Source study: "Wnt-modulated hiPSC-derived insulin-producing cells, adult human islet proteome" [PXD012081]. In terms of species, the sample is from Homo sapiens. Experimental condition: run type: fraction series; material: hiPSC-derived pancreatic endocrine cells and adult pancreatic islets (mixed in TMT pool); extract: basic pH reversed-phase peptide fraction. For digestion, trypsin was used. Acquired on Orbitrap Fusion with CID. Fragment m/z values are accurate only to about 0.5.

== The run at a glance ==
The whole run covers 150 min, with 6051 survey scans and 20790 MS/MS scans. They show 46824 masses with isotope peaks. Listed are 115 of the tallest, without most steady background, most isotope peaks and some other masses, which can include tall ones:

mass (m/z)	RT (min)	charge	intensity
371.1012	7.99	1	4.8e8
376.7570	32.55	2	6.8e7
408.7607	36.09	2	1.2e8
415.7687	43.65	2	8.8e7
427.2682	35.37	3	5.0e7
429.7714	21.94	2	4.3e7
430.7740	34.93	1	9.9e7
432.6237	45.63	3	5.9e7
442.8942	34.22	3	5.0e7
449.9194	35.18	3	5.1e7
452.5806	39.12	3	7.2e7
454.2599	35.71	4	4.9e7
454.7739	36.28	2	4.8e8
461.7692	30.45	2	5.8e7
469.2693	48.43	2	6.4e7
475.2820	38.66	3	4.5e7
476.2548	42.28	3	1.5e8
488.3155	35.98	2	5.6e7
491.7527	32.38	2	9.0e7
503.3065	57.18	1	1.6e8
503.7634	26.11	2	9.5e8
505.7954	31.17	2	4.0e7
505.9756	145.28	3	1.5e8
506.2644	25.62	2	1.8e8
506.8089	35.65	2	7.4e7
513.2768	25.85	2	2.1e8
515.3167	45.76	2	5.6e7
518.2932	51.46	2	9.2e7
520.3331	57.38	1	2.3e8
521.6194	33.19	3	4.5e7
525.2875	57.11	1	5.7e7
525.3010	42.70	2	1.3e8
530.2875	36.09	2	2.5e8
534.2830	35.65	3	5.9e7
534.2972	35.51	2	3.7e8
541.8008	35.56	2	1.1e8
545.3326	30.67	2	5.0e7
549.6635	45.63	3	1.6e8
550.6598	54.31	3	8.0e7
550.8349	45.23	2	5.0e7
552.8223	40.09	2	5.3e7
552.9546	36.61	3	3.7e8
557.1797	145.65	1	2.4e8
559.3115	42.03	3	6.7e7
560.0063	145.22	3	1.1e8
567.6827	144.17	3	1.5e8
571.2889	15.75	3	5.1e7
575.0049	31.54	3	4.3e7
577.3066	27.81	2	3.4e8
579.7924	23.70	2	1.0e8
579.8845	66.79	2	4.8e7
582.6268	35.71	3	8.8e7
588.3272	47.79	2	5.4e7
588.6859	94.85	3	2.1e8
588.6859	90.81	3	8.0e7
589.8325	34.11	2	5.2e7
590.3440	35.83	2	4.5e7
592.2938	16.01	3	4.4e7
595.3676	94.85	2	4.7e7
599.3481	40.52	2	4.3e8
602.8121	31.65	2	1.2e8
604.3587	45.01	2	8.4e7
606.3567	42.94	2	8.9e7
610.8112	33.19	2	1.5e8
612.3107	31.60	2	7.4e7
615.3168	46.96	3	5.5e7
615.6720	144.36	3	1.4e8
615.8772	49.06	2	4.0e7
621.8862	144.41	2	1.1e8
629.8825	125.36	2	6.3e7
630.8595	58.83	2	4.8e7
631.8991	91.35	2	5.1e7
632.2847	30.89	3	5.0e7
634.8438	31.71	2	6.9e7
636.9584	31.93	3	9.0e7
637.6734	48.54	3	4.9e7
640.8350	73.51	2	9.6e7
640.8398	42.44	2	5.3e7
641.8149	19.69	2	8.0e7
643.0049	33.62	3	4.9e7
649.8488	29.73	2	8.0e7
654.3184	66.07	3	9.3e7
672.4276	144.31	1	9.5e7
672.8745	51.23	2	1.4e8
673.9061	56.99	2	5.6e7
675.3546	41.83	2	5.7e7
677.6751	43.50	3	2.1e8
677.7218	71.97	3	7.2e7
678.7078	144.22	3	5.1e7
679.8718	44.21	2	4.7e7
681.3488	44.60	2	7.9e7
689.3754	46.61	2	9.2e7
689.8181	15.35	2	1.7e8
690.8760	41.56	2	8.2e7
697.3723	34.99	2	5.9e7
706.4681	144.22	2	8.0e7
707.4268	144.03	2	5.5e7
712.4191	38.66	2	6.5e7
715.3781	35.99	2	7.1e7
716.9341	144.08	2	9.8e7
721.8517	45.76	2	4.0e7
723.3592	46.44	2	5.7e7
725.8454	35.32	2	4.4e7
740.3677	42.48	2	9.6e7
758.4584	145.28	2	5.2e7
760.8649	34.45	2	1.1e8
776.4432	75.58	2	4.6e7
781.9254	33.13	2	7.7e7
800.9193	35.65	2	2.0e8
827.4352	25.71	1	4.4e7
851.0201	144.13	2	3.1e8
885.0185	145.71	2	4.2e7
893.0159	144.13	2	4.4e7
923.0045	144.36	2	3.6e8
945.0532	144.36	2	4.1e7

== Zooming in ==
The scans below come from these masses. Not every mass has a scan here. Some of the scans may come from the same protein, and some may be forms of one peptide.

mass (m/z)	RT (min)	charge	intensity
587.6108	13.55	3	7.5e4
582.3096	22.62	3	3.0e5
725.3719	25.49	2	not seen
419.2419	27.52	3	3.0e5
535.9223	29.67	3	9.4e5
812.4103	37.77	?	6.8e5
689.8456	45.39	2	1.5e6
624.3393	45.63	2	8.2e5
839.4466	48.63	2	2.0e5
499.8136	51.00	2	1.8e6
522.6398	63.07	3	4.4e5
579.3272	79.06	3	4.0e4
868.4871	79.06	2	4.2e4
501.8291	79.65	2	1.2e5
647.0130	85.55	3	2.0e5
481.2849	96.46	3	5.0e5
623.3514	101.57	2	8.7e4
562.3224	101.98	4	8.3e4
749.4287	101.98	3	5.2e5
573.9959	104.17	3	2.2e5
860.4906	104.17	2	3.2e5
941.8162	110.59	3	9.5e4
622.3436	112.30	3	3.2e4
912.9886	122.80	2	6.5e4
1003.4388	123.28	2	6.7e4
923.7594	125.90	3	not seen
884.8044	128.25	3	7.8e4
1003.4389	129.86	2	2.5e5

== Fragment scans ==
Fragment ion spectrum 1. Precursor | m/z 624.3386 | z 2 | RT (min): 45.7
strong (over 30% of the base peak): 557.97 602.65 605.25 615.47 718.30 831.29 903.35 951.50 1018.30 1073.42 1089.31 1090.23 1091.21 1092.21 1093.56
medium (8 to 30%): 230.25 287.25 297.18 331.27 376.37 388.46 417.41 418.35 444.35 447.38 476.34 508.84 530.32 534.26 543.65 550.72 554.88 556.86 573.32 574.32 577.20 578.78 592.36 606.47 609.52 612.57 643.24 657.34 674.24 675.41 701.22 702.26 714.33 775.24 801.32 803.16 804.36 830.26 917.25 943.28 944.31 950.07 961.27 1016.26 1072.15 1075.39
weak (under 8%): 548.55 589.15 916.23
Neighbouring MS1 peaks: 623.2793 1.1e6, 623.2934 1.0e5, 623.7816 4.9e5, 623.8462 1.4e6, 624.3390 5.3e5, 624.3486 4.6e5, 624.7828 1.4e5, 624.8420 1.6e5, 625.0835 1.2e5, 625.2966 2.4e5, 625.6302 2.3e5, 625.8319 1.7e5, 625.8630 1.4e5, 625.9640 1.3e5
Suggested sequence: (tmt)-GC(cam)SALGQLGR
Posterior probability: 0.99
Protein: Mitochondrial dynamics protein MID49 (MIEF2, Q96C03)
Peak assignments:
  287.25 b(1)+
  447.38 b(2)+
  530.32 y(5)+
  534.26 b(3)+
  577.20 a(4)+
  605.25 b(4)+
  615.47 precursor-H2O++
  643.24 y(6)+
  714.33 y(7)+
  718.30 b(5)+
  775.24 b(6)+
  801.32 y(8)+
  903.35 b(7)+
  961.27 y(9)+
  1073.42 b(9)+

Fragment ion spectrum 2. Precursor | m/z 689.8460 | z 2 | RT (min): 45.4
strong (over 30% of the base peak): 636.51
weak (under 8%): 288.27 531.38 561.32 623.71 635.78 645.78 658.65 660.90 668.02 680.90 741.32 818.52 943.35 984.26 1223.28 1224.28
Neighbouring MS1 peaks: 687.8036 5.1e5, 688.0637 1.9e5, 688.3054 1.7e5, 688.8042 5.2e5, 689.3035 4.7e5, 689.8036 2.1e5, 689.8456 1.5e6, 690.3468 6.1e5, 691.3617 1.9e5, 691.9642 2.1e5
Suggested sequence: (tmt)-AEAAMDISEGR
Posterior probability: 0.55
Protein: Ubiquitin carboxyl-terminal hydrolase 5 (USP5, P45974), if the peptide is right
Peak assignments:
  561.32 y(5)+
  680.90 precursor-H2O++
  818.52 b(6)+

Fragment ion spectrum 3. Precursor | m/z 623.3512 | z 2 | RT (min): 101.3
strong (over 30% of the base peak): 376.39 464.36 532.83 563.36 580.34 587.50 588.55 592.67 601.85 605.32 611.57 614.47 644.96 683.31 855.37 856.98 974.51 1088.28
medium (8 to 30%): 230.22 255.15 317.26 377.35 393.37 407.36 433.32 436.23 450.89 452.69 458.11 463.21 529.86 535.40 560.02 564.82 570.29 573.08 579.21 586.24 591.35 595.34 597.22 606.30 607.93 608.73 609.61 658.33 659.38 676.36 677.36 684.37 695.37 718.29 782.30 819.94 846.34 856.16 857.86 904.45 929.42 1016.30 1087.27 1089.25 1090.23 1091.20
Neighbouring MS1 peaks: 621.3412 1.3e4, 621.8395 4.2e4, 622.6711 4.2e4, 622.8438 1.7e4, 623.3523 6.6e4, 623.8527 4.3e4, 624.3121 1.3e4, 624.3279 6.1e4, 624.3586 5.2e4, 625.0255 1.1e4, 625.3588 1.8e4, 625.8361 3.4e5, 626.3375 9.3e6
Suggested sequence: (tmt)-SFVPWQPR
Posterior probability: 0.90
Protein: DNA ligase 4 (LIG4, P49917)
Peak assignments:
  255.15 y(2)-NH3+
  317.26 b(1)+
  436.23 a(2)+
  464.36 b(2)+
  535.40 a(3)+
  563.36 b(3)+
  586.24 y(4)+
  614.47 precursor-H2O++
  683.31 y(5)+
  684.37 y(5)+ isotope
  782.30 y(6)+
  846.34 b(5)+
  929.42 y(7)+
  974.51 b(6)+

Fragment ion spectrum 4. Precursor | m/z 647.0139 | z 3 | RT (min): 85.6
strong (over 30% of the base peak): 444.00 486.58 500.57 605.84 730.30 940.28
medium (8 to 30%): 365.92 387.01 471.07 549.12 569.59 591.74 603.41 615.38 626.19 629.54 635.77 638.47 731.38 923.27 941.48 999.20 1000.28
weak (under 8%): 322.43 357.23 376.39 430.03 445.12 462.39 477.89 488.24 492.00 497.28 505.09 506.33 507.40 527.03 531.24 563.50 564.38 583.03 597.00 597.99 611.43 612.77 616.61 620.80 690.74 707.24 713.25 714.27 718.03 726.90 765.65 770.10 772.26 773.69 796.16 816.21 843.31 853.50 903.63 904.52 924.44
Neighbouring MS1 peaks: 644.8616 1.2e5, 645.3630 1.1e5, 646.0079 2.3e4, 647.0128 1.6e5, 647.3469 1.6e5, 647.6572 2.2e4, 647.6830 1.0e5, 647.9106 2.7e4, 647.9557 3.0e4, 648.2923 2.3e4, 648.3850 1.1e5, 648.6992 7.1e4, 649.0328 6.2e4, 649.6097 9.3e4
Suggested sequence: (tmt)-YLHENLPIPQRN(deam)TN
Posterior probability: 0.55
Could also be: (tmt)-YLHENLPIPQRNTN(deam) [0.40]
Positional isomers that this scan does not fully resolve.
Protein: Delta-1-pyrroline-5-carboxylate synthase (ALDH18A1, P54886)
Peak assignments (top candidate):
  365.92 y(6)++
  387.01 b(4)++
  444.00 b(5)++
  471.07 y(8)++
  500.57 b(6)++
  505.09 y(4)+
  549.12 b(7)++
  605.84 b(8)++
  730.30 y(6)+
  731.38 y(6)+ isotope
  772.26 b(4)+
  843.31 y(7)+
  853.50 b(12)++
  923.27 y(8)-NH3+
  924.44 y(8)-NH3+ isotope
  940.28 y(8)+
  941.48 y(8)+ isotope
  999.20 b(6)+
  1000.28 b(6)+ isotope

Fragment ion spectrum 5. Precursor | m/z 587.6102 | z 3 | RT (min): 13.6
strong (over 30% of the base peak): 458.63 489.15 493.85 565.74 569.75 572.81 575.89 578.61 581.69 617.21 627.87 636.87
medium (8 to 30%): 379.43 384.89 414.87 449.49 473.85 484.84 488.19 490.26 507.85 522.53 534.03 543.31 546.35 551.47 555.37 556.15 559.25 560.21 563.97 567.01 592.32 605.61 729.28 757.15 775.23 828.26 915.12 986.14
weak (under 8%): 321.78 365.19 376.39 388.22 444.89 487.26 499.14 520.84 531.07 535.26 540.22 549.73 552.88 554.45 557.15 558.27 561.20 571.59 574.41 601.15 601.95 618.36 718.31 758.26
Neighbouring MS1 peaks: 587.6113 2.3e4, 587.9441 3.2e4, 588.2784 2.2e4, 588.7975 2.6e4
Suggested sequence: (tmt)-SGGGPGSGEAGTGAPC(cam)GR
Posterior probability: 0.90
Protein: Synaptotagmin-3 (SYT3, Q9BQG1)
Peak assignments:
  388.22 y(8)++
  458.63 b(9)++
  484.84 b(10)-H2O++
  488.19 b(4)+ or y(10)++
  489.15 y(4)+
  490.26 y(4)+ isotope
  493.85 b(10)++
  507.85 y(11)-H2O++
  522.53 b(11)++
  560.21 y(5)+ or y(12)++
  563.97 b(12)-H2O++
  572.81 b(12)++
  581.69 precursor-H2O+++
  592.32 b(13)-H2O++
  601.15 b(13)++
  617.21 y(6)+
  618.36 y(6)+ isotope
  627.87 b(14)-H2O++
  636.87 b(14)++
  718.31 y(7)+
  729.28 b(7)+
  775.23 y(8)+

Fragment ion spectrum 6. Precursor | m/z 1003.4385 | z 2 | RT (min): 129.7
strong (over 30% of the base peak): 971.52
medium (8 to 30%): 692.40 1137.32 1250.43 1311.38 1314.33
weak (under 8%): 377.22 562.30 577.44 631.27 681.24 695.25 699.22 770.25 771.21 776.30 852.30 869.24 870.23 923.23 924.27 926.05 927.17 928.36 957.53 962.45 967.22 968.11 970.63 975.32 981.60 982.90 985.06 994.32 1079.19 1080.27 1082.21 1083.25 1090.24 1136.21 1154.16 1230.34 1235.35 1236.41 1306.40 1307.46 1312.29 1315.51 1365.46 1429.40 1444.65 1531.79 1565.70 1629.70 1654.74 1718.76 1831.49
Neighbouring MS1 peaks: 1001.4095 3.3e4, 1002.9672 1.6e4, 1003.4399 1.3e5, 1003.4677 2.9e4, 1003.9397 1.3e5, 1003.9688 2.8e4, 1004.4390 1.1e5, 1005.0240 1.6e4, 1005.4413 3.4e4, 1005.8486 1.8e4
Suggested sequence: (tmt)-FSLDC(cam)PSC(cam)DM(ox)MELR
Posterior probability: 0.55
Could also be: (tmt)-FSLDC(cam)PSC(cam)DMM(ox)ELR [0.45]
Positional isomers that this scan does not fully resolve.
Protein: Cell division cycle and apoptosis regulator protein 1 (CCAR1, Q8IX12)
Peak assignments (top candidate):
  692.40 b(4)+
  695.25 y(5)+
  852.30 b(5)+
  994.32 precursor-H2O++
  1136.21 y(9)-H2O+
  1137.32 y(9)-NH3+
  1154.16 y(9)+
  1311.38 b(9)+
  1312.29 b(9)+ isotope
  1314.33 y(10)+
  1315.51 y(10)+ isotope

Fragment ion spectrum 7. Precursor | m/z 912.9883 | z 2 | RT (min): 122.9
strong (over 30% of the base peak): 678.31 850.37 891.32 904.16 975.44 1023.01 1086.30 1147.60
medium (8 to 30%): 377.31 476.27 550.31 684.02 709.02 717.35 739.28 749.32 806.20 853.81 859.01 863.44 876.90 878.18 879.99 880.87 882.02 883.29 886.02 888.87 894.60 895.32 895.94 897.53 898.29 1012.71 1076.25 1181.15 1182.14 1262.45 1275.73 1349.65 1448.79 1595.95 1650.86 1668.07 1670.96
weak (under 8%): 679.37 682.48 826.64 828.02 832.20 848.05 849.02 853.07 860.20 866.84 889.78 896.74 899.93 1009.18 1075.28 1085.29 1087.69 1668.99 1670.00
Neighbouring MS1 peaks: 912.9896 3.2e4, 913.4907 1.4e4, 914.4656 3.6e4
Suggested sequence: (tmt)-FVSDATPQAEVYLR
Posterior probability: 0.99
Protein: TBC1 domain family member 7 (TBC1D7, Q9P0N9)
Peak assignments:
  377.31 b(1)+
  476.27 b(2)+
  550.31 y(4)+
  678.31 b(4)+
  679.37 y(5)+
  749.32 b(5)+
  850.37 b(6)+
  904.16 precursor-H2O++
  975.44 y(8)+
  1147.60 y(10)+
  1262.45 y(11)+
  1275.73 b(10)+
  1349.65 y(12)+
  1448.79 y(13)+
  1650.86 b(13)+

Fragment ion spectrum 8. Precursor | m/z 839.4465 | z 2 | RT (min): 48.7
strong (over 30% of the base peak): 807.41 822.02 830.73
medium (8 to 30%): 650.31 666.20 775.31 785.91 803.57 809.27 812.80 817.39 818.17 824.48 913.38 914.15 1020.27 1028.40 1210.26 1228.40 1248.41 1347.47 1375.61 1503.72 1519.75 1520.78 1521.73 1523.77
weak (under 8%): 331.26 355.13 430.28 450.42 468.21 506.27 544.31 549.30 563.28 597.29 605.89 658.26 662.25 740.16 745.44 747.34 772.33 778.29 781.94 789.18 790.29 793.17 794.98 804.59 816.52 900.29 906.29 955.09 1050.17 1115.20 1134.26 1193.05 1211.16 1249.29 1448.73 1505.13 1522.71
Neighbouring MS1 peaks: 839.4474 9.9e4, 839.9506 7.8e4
Suggested sequence: (tmt)-TVNNNQQSLFQR
Posterior probability: 0.99
Protein: Lysosomal-trafficking regulator (LYST, Q99698)
Peak assignments:
  430.28 b(2)+
  544.31 b(3)+
  563.28 y(4)+
  650.31 y(5)+
  658.26 b(4)+
  772.33 b(5)+
  778.29 y(6)+
  830.73 precursor-H2O++
  900.29 b(6)+
  906.29 y(7)+
  1020.27 y(8)+
  1028.40 b(7)+
  1115.20 b(8)+
  1134.26 y(9)+
  1228.40 b(9)+
  1248.41 y(10)+
  1249.29 y(10)+ isotope
  1347.47 y(11)+
  1375.61 b(10)+
  1503.72 b(11)+

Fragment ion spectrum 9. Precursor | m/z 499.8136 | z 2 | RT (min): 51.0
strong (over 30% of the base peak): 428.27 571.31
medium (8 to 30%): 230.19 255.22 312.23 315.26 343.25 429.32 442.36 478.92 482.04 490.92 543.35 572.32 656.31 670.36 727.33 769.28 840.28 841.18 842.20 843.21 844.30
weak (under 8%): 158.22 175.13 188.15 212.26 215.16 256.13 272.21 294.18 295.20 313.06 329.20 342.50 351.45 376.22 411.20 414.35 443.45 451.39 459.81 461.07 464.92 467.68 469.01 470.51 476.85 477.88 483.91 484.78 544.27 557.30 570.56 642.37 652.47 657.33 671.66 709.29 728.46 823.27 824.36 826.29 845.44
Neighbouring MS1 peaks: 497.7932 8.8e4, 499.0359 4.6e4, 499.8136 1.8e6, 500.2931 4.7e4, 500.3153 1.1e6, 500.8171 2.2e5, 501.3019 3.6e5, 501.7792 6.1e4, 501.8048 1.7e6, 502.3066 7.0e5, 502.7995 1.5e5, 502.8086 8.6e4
Suggested sequence: (tmt)-IVEVGPR
Posterior probability: 0.99
Protein: 3-hydroxy-3-methylglutaryl-CoA lyase, cytoplasmic (HMGCLL1, Q8TB92) (or a close relative)
Peak assignments:
  175.13 y(1)+
  272.21 y(2)+
  315.26 a(1)+
  329.20 y(3)+
  343.25 b(1)+
  411.20 y(4)-NH3+
  428.27 y(4)+
  429.32 y(4)+ isotope
  442.36 b(2)+
  443.45 b(2)+ isotope
  490.92 precursor-H2O++
  543.35 a(3)+
  557.30 y(5)+
  571.31 b(3)+
  572.32 b(3)+ isotope
  642.37 a(4)+
  656.31 y(6)+
  657.33 y(6)+ isotope
  670.36 b(4)+
  727.33 b(5)+
  728.46 b(5)+ isotope
  824.36 b(6)+

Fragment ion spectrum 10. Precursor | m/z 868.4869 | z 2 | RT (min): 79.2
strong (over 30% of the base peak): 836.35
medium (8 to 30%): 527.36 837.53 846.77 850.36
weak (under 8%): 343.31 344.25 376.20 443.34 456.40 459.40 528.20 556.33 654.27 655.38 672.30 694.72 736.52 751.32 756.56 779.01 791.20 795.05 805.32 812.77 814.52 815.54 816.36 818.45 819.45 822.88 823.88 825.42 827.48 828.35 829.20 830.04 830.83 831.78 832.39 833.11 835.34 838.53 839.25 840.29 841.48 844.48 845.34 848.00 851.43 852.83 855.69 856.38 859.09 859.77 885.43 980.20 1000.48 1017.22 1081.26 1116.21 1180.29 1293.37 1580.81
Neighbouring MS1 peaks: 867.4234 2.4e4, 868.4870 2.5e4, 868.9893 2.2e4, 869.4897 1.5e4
Suggested sequence: (tmt)-NVLVTEDNVM(ox)K(tmt)
Posterior probability: 0.99
Protein: Fibroblast growth factor receptor 3 (FGFR3, P22607) (or a close relative)
Peak assignments:
  376.20 y(1)+
  556.33 b(3)+
  655.38 b(4)+
  736.52 y(4)+
  756.56 b(5)+
  885.43 b(6)+
  1000.48 b(7)+

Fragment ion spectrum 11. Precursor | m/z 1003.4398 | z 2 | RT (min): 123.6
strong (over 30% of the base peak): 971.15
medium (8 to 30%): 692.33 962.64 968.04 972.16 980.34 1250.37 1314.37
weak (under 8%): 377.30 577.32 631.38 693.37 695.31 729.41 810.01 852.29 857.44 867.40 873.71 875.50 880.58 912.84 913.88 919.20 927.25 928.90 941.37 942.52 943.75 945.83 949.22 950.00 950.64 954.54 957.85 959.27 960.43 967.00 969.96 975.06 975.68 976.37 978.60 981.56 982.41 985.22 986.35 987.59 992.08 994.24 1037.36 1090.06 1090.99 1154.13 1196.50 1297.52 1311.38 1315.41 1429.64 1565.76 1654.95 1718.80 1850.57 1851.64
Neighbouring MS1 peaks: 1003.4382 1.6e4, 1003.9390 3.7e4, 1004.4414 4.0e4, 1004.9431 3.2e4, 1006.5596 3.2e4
Suggested sequence: (tmt)-FSLDC(cam)PSC(cam)DM(ox)MELR
Posterior probability: 0.55
Could also be: (tmt)-FSLDC(cam)PSC(cam)DMM(ox)ELR [0.40]
Positional isomers that this scan does not fully resolve.
Protein: Cell division cycle and apoptosis regulator protein 1 (CCAR1, Q8IX12)
Peak assignments (top candidate):
  377.30 b(1)+
  692.33 b(4)+
  693.37 b(4)+ isotope
  695.31 y(5)+
  852.29 b(5)+
  949.22 b(6)+
  994.24 precursor-H2O++
  1196.50 b(8)+
  1311.38 b(9)+
  1314.37 y(10)+
  1315.41 y(10)+ isotope

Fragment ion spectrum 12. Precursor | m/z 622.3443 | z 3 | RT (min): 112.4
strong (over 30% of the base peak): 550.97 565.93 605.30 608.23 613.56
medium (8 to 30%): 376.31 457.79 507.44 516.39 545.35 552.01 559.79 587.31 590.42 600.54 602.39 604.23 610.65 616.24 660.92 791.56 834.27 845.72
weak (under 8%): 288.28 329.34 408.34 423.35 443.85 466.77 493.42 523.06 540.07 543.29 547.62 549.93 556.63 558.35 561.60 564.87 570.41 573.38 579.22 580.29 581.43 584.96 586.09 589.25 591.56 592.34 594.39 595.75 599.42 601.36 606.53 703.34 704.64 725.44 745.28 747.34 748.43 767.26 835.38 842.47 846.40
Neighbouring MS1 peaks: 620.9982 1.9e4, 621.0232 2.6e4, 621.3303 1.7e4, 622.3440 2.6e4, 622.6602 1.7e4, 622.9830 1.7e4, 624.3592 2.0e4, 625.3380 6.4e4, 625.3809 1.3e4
Suggested sequence: (tmt)-VPPPPQSVSMAEQLR
Posterior probability: 0.99
Protein: SHC-transforming protein 1 (SHC1, P29353)
Peak assignments:
  288.28 y(2)+
  329.34 b(1)+
  457.79 b(7)-H2O++
  507.44 b(8)-H2O++
  516.39 b(8)++
  545.35 y(4)+
  550.97 b(9)-H2O++
  559.79 b(9)++
  565.93 y(10)-H2O++
  602.39 b(4)-H2O+
  616.24 y(5)+
  660.92 b(11)++
  747.34 y(6)+
  748.43 y(6)+ isotope
  834.27 y(7)+
  835.38 y(7)+ isotope
  845.72 b(6)+ or b(14)++

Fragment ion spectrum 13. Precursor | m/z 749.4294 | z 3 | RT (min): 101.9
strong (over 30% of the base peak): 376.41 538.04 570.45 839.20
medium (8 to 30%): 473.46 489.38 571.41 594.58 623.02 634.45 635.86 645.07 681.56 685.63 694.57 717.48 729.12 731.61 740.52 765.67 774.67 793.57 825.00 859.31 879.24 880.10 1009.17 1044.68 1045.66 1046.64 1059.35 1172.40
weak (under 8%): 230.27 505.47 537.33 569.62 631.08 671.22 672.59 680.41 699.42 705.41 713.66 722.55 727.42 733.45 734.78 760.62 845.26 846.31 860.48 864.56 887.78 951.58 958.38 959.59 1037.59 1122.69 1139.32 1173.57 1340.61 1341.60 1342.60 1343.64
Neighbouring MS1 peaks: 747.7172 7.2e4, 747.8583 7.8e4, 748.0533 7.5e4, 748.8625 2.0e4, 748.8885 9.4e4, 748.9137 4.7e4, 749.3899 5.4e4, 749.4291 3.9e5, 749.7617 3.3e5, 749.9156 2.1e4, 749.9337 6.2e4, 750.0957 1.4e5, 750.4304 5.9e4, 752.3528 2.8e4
Suggested sequence: (tmt)-GSDIK(tmt)DLTVC(cam)EPPK(tmt)
Posterior probability: 0.85
Could also be: (tmt)-GSDIK(tmt)DITVC(cam)EPPK(tmt) [0.15]
I/L variants: identical fragment masses.
Protein: Protein LSM14 homolog A (LSM14A, Q8ND56) (or a close relative)
Peak assignments (top candidate):
  376.41 y(1)+
  473.46 y(2)+
  489.38 b(3)+
  538.04 b(6)++
  570.45 y(3)+
  571.41 y(3)+ isotope
  594.58 b(7)++
  645.07 b(8)++
  681.56 y(4)-H2O+
  685.63 b(9)-H2O++
  694.57 b(9)++
  699.42 y(4)+
  765.67 b(10)-H2O++
  774.67 b(10)++
  839.20 b(11)++
  887.78 b(12)++

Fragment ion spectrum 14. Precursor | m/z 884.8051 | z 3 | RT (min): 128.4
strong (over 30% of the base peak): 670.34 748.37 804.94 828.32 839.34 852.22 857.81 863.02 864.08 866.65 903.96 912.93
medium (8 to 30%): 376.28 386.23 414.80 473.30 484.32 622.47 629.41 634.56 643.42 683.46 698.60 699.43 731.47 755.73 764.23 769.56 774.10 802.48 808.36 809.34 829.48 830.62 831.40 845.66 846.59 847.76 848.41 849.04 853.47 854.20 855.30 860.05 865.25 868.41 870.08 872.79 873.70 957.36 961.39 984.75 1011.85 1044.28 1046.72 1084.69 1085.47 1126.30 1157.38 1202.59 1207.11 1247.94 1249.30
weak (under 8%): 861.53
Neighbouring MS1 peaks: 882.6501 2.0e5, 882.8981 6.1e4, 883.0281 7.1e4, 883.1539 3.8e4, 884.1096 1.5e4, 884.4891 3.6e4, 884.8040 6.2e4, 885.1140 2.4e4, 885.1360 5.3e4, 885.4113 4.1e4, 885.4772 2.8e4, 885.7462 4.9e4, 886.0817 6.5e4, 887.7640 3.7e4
Suggested sequence: (tmt)-SS(ph)PK(tmt)SEIEVISEPPEEK(tmt)
Posterior probability: 0.75
Could also be: (tmt)-SSPK(tmt)S(ph)EIEVISEPPEEK(tmt) [0.10]; (tmt)-S(ph)SPK(tmt)SEIEVISEPPEEK(tmt) [0.05]
Positional isomers that this scan does not fully resolve.
Protein: SLIT-ROBO Rho GTPase-activating protein 2 (SRGAP2, O75044)
Peak assignments (top candidate):
  376.28 y(1)+
  386.23 b(2)-H3PO4+
  414.80 y(5)++
  484.32 b(2)+
  634.56 b(7)++ or y(3)+
  731.47 y(4)+
  748.37 b(9)++
  804.94 b(10)++
  828.32 y(5)+
  829.48 y(5)+ isotope
  848.41 b(11)++
  852.22 precursor-H3PO4+++
  857.81 y(13)++
  903.96 b(12)-H2O++
  912.93 b(12)++
  957.36 y(6)+
  961.39 b(14)-H3PO4++ or b(13)++

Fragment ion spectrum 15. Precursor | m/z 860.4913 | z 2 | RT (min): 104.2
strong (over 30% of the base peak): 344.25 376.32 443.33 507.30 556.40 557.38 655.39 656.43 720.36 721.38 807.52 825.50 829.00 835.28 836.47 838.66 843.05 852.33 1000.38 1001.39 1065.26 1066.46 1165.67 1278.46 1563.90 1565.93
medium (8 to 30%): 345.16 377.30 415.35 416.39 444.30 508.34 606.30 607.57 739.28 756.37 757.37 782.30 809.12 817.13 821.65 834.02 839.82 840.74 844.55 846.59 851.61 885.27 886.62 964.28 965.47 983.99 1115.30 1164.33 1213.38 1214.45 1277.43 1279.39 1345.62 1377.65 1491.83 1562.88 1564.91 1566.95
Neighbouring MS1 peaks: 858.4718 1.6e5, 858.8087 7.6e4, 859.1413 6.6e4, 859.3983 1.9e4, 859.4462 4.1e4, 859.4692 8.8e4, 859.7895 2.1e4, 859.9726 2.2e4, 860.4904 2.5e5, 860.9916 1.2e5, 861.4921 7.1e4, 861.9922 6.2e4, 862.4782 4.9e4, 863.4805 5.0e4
Compared with scan 10, this peptide measures about 15.99 Da lighter. Shared peaks include that scan's b(3)+, b(4)+, b(5)+, b(6)+, b(7)+ and y(1)+. Moved by the same mass: that scan's y(4)+ to 720.36.
Suggested sequence: (tmt)-NVLVTEDNVMK(tmt)
Posterior probability: 0.99
Protein: Fibroblast growth factor receptor 3 (FGFR3, P22607) (or a close relative)
Peak assignments:
  344.25 b(1)+
  376.32 y(1)+
  377.30 y(1)+ isotope
  415.35 a(2)+
  443.33 b(2)+
  444.30 b(2)+ isotope
  507.30 y(2)+
  508.34 y(2)+ isotope
  556.40 b(3)+
  606.30 y(3)+
  655.39 b(4)+
  656.43 b(4)+ isotope
  720.36 y(4)+
  739.28 b(5)-NH3+
  756.37 b(5)+
  835.28 y(5)+
  851.61 precursor-H2O++
  852.33 precursor-NH3++
  885.27 b(6)+
  964.28 y(6)+
  1000.38 b(7)+
  1065.26 y(7)+
  1277.43 y(9)+

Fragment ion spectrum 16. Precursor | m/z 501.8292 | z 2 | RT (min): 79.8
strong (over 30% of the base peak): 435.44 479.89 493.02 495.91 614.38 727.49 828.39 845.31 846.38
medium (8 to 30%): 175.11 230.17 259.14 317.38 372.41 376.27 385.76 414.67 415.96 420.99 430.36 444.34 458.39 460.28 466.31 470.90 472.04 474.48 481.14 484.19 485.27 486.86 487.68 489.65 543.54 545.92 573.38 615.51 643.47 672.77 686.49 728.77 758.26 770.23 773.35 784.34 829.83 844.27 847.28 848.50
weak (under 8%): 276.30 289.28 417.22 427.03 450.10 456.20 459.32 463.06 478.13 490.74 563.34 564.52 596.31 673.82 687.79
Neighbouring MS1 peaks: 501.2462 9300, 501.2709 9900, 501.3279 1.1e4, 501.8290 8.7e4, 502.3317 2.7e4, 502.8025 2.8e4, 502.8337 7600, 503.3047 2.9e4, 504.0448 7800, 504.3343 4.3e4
Suggested sequence: (tmt)-SLLAITR
Posterior probability: 0.30
Could also be: (tmt)-SIIALTR [0.30]; (tmt)-SLIALTR [0.30]
I/L variants: identical fragment masses.
Protein: Zinc finger protein 200 (ZNF200, P98182) (or a close relative)
Peak assignments (top candidate):
  175.11 y(1)+
  259.14 y(2)-NH3+
  276.30 y(2)+
  289.28 a(1)+
  430.36 b(2)+
  460.28 y(4)+
  493.02 precursor-H2O++
  573.38 y(5)+
  596.31 b(4)-H2O+
  614.38 b(4)+
  615.51 b(4)+ isotope
  686.49 y(6)+
  727.49 b(5)+
  828.39 b(6)+

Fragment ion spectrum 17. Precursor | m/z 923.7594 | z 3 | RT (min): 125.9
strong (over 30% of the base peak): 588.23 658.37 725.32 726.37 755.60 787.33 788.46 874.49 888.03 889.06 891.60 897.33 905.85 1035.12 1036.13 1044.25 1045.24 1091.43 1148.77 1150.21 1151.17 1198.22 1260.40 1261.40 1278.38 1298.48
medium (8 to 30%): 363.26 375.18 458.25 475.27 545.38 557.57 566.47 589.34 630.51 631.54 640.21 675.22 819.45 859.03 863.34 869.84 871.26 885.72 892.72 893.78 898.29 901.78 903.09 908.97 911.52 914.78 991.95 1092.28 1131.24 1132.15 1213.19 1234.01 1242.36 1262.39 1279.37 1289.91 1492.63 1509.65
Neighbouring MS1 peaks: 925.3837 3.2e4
Suggested sequence: (tmt)-DLSIEEQSEC(cam)AQDFYHNVAER
Posterior probability: 0.99
Protein: Rab5 GDP/GTP exchange factor (RABGEF1, Q9UJ41)
Peak assignments:
  363.26 y(6)++
  375.18 y(3)+
  458.25 b(2)+
  588.23 y(5)+
  589.34 y(5)+ isotope
  640.21 b(4)-H2O+ or y(10)++
  658.37 b(4)+
  675.22 y(11)++
  725.32 y(6)+
  726.37 y(6)+ isotope
  755.60 y(12)++
  787.33 b(5)+
  788.46 b(5)+ isotope
  863.34 y(14)++
  871.26 y(7)-NH3+
  888.03 y(7)+
  889.06 y(7)+ isotope
  991.95 y(16)++
  1035.12 y(8)+
  1044.25 b(7)+
  1045.24 b(7)+ isotope
  1091.43 b(16)++
  1131.24 b(8)+
  1148.77 b(17)++
  1150.21 y(9)+
  1151.17 y(9)+ isotope
  1198.22 b(18)++
  1213.19 y(20)++
  1242.36 b(9)-H2O+
  1260.40 b(9)+
  1278.38 y(10)+
  1279.37 y(10)+ isotope
  1298.48 b(20)++
  1509.65 y(12)+

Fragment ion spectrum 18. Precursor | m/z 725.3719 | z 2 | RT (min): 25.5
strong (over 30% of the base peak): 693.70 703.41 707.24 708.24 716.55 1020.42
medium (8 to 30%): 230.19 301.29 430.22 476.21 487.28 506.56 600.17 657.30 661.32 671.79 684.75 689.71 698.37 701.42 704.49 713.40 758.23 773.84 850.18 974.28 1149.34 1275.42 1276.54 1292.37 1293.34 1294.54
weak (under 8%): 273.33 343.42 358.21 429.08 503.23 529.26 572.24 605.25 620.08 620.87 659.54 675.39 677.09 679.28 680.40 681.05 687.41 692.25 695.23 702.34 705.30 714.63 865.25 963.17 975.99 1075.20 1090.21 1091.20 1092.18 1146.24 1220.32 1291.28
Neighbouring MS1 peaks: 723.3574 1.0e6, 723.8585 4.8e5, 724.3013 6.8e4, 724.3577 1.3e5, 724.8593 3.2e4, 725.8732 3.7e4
Suggested sequence: (tmt)-AEGLGTSETAER
Posterior probability: 0.99
Protein: Bcl-2/adenovirus E1B 19 kDa-interacting protein 2-like protein (BNIPL, Q7Z465)
Peak assignments:
  430.22 b(2)+
  476.21 y(4)+
  487.28 b(3)+
  572.24 a(4)+
  600.17 b(4)+
  605.25 y(5)+
  657.30 b(5)+
  692.25 y(6)+
  716.55 precursor-H2O++
  758.23 b(6)+
  850.18 y(8)+
  963.17 y(9)+
  974.28 b(8)+
  1020.42 y(10)+
  1149.34 y(11)+
  1275.42 b(11)+
  1276.54 b(11)+ isotope

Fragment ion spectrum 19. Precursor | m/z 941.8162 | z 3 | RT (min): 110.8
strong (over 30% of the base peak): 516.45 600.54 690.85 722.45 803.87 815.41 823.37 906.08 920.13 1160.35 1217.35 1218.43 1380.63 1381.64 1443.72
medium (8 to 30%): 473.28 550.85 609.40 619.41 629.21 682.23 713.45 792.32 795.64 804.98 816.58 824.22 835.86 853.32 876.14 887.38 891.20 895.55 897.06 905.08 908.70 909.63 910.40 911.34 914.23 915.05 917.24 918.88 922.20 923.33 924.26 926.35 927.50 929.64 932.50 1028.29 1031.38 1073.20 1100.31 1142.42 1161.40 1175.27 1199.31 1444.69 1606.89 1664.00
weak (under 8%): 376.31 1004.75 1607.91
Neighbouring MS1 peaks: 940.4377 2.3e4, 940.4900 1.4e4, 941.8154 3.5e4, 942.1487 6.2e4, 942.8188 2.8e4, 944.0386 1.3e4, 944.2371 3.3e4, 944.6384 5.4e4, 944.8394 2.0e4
Suggested sequence: (tmt)-EVSSADNVSVYPSVSEEPVENK(tmt)
Posterior probability: 0.90
Protein: Protein TASOR 2 (TASOR2, Q5VWN6)
Peak assignments:
  376.31 y(1)+
  516.45 b(8)++
  609.40 b(10)++
  619.41 y(3)+
  690.85 b(11)++
  713.45 y(11)-H2O++
  722.45 y(11)++
  803.87 y(12)++
  815.41 y(5)+
  816.58 y(5)+ isotope
  823.37 b(14)-H2O++
  853.32 y(13)++
  876.14 b(15)++
  897.06 y(14)++
  914.23 b(7)-H2O+
  926.35 y(6)-H2O+
  927.50 y(6)-H2O+ isotope
  932.50 b(7)+
  1004.75 b(17)++
  1031.38 b(8)+
  1100.31 b(9)-H2O+
  1142.42 y(8)-H2O+
  1160.35 y(8)+
  1161.40 y(8)+ isotope
  1217.35 b(10)+
  1218.43 b(10)+ isotope
  1380.63 b(11)+
  1381.64 b(11)+ isotope
  1443.72 y(11)+
  1444.69 y(11)+ isotope
  1606.89 y(12)+
  1607.91 y(12)+ isotope

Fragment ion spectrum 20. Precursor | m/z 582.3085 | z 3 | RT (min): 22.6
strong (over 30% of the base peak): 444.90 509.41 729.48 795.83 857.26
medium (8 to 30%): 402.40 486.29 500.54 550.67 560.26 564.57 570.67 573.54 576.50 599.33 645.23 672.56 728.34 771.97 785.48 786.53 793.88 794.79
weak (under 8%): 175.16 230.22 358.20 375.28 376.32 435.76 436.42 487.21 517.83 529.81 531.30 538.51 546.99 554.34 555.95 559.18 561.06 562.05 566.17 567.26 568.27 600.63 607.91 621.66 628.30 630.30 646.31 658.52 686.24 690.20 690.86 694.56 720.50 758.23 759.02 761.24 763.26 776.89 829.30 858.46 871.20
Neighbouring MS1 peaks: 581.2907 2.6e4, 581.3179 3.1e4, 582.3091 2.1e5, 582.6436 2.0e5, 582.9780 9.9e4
Suggested sequence: (tmt)-QQLEESRNENLR
Posterior probability: 0.99
Protein: Centriole and centriolar satellite protein OFD1 (OFD1, O75665)
Peak assignments:
  175.16 y(1)+
  358.20 b(1)+
  402.40 y(3)+
  444.90 y(7)++
  486.29 b(2)+
  487.21 b(2)+ isotope
  509.41 y(8)++
  531.30 y(4)+
  550.67 b(7)++
  573.54 y(9)++
  576.50 precursor-H2O+++
  599.33 b(3)+
  607.91 b(8)++
  630.30 y(10)++
  645.23 y(5)+
  646.31 y(5)+ isotope
  672.56 b(9)++
  728.34 b(4)+
  729.48 b(10)++
  857.26 b(5)+
  858.46 b(5)+ isotope

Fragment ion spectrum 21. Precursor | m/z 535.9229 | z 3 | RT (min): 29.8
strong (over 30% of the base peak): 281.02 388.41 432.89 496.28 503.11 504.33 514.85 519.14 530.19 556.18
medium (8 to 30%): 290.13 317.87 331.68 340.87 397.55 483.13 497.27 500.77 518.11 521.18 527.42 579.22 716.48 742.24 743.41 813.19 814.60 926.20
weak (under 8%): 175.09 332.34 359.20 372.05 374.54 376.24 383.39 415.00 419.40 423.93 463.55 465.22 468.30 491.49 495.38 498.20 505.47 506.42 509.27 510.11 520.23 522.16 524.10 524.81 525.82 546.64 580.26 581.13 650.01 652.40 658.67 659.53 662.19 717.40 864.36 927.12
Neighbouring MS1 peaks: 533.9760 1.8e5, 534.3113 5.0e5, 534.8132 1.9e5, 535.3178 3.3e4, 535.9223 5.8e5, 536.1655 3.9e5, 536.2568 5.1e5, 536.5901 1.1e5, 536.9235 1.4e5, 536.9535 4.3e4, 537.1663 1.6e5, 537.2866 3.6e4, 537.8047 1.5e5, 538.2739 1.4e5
Suggested sequence: (tmt)-EHPSLAYC(cam)EDR
Posterior probability: 0.99
Protein: FERM domain-containing protein 4A (FRMD4A, Q9P2Q2) (or a close relative)
Peak assignments:
  175.09 y(1)+
  290.13 y(2)+
  340.87 b(4)++
  359.20 b(1)+
  388.41 b(5)-H2O++
  397.55 b(5)++
  432.89 b(6)++
  468.30 a(2)+
  496.28 b(2)+
  497.27 b(2)+ isotope
  530.19 precursor-H2O+++
  556.18 y(9)++
  579.22 y(4)+
  580.26 y(4)+ isotope
  716.48 b(10)++
  742.24 y(5)+
  743.41 y(5)+ isotope
  813.19 y(6)+
  864.36 b(6)+

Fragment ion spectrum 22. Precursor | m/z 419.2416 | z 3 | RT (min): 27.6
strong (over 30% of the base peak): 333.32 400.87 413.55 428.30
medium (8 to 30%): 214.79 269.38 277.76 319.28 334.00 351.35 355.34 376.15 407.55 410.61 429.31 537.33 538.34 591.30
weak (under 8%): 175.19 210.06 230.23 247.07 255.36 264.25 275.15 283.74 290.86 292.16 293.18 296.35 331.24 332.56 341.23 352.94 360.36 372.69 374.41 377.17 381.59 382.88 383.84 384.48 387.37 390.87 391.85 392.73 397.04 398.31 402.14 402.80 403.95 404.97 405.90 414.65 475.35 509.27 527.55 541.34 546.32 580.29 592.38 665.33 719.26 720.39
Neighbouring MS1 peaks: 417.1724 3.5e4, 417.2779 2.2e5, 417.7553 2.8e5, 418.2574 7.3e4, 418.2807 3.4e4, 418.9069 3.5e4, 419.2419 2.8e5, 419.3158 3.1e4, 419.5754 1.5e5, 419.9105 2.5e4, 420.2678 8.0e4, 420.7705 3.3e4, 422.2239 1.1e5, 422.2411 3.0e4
Suggested sequence: (tmt)-GIHQYPGVR
Posterior probability: 0.95
Protein: 3-hydroxy-3-methylglutaryl-CoA lyase, cytoplasmic (HMGCLL1, Q8TB92)
Peak assignments:
  175.19 y(1)+
  214.79 y(4)++
  269.38 b(3)++
  331.24 y(3)+
  333.32 b(4)++
  413.55 precursor-H2O+++
  428.30 y(4)+
  429.31 y(4)+ isotope
  537.33 b(3)+
  538.34 b(3)+ isotope
  591.30 y(5)+
  592.38 y(5)+ isotope
  665.33 b(4)+

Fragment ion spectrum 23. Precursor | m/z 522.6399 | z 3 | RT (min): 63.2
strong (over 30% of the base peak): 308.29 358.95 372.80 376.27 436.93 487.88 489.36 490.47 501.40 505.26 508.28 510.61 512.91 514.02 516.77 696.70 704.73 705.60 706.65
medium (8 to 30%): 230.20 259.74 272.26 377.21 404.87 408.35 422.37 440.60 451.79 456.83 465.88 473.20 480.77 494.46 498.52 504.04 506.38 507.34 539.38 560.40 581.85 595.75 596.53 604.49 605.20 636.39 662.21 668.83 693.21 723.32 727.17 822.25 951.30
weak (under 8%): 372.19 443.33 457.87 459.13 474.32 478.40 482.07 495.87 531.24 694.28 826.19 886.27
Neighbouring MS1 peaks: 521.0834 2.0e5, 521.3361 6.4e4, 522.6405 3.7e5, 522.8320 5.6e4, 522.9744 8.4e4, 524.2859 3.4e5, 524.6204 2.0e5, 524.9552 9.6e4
Suggested sequence: (tmt)-NRDEVSFIK(tmt)
Posterior probability: 0.99
Protein: U11/U12 small nuclear ribonucleoprotein 25 kDa protein (SNRNP25, Q9BV90)
Peak assignments:
  308.29 b(3)++
  372.80 b(4)++
  376.27 y(1)+
  377.21 y(1)+ isotope
  408.35 y(8)+++
  422.37 b(5)++
  456.83 b(6)-H2O++
  465.88 b(6)++
  489.36 y(2)+
  516.77 precursor-H2O+++
  539.38 b(7)++
  595.75 b(8)++
  636.39 y(3)+
  723.32 y(4)+

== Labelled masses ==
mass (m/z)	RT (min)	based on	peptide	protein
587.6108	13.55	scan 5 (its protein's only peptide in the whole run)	(tmt)-SGGGPGSGEAGTGAPC(cam)GR	SYT3 (rests on one peptide)
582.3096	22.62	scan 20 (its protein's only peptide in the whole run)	(tmt)-QQLEESRNENLR	OFD1 (rests on one peptide)
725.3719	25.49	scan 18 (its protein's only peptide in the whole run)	(tmt)-AEGLGTSETAER	BNIPL (rests on one peptide)
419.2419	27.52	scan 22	(tmt)-GIHQYPGVR	HMGCLL1
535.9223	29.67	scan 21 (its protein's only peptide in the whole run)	(tmt)-EHPSLAYC(cam)EDR	FRMD4A (or a close relative) (rests on one peptide)
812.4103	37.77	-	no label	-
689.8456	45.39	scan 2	(tmt)-AEAAMDISEGR (uncertain)	USP5, if the peptide is right
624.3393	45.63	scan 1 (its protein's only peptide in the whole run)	(tmt)-GC(cam)SALGQLGR	MIEF2 (rests on one peptide)
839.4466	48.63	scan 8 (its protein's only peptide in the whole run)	(tmt)-TVNNNQQSLFQR	LYST (rests on one peptide)
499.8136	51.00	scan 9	(tmt)-IVEVGPR	HMGCLL1 (or a close relative)
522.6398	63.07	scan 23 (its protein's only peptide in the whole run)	(tmt)-NRDEVSFIK(tmt)	SNRNP25 (rests on one peptide)
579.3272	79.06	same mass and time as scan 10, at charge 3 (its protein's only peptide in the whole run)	(tmt)-NVLVTEDNVM(ox)K(tmt)	FGFR3 (or a close relative) (rests on one peptide)
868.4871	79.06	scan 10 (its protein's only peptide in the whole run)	(tmt)-NVLVTEDNVM(ox)K(tmt)	FGFR3 (or a close relative) (rests on one peptide)
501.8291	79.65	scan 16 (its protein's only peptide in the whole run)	(tmt)-SLLAITR (I or L uncertain)	ZNF200 (or a close relative) (rests on one peptide)
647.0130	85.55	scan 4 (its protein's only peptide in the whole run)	(tmt)-YLHENLPIPQRN(deam)TN (site uncertain)	ALDH18A1 (rests on one peptide)
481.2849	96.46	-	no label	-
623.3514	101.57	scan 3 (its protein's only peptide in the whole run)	(tmt)-SFVPWQPR	LIG4 (rests on one peptide)
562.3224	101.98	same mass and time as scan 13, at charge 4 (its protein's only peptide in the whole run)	(tmt)-GSDIK(tmt)DLTVC(cam)EPPK(tmt)	LSM14A (or a close relative) (rests on one peptide)
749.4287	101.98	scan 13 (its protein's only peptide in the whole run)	(tmt)-GSDIK(tmt)DLTVC(cam)EPPK(tmt)	LSM14A (or a close relative) (rests on one peptide)
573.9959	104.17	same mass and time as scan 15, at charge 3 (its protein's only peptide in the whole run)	(tmt)-NVLVTEDNVMK(tmt)	FGFR3 (or a close relative) (rests on one peptide)
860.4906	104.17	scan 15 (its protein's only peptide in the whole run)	(tmt)-NVLVTEDNVMK(tmt)	FGFR3 (or a close relative) (rests on one peptide)
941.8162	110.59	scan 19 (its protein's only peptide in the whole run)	(tmt)-EVSSADNVSVYPSVSEEPVENK(tmt)	TASOR2 (rests on one peptide)
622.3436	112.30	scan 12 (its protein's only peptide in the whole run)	(tmt)-VPPPPQSVSMAEQLR	SHC1 (rests on one peptide)
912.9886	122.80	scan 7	(tmt)-FVSDATPQAEVYLR	TBC1D7
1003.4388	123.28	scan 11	(tmt)-FSLDC(cam)PSC(cam)DM(ox)MELR (site uncertain)	CCAR1
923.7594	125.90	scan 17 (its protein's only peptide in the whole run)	(tmt)-DLSIEEQSEC(cam)AQDFYHNVAER	RABGEF1 (rests on one peptide)
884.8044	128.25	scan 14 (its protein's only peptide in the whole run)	(tmt)-SS(ph)PK(tmt)SEIEVISEPPEEK(tmt) (site uncertain)	SRGAP2 (rests on one peptide)
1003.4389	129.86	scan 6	(tmt)-FSLDC(cam)PSC(cam)DM(ox)MELR (site uncertain)	CCAR1

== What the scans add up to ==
- Scans 9 and 22: 2 peptides of 3-hydroxy-3-methylglutaryl-CoA lyase, cytoplasmic (HMGCLL1, Q8TB92). These scans cover residues 80-86 and 139-147 of its 370 residues. 1 of the peptides could also come from a close relative.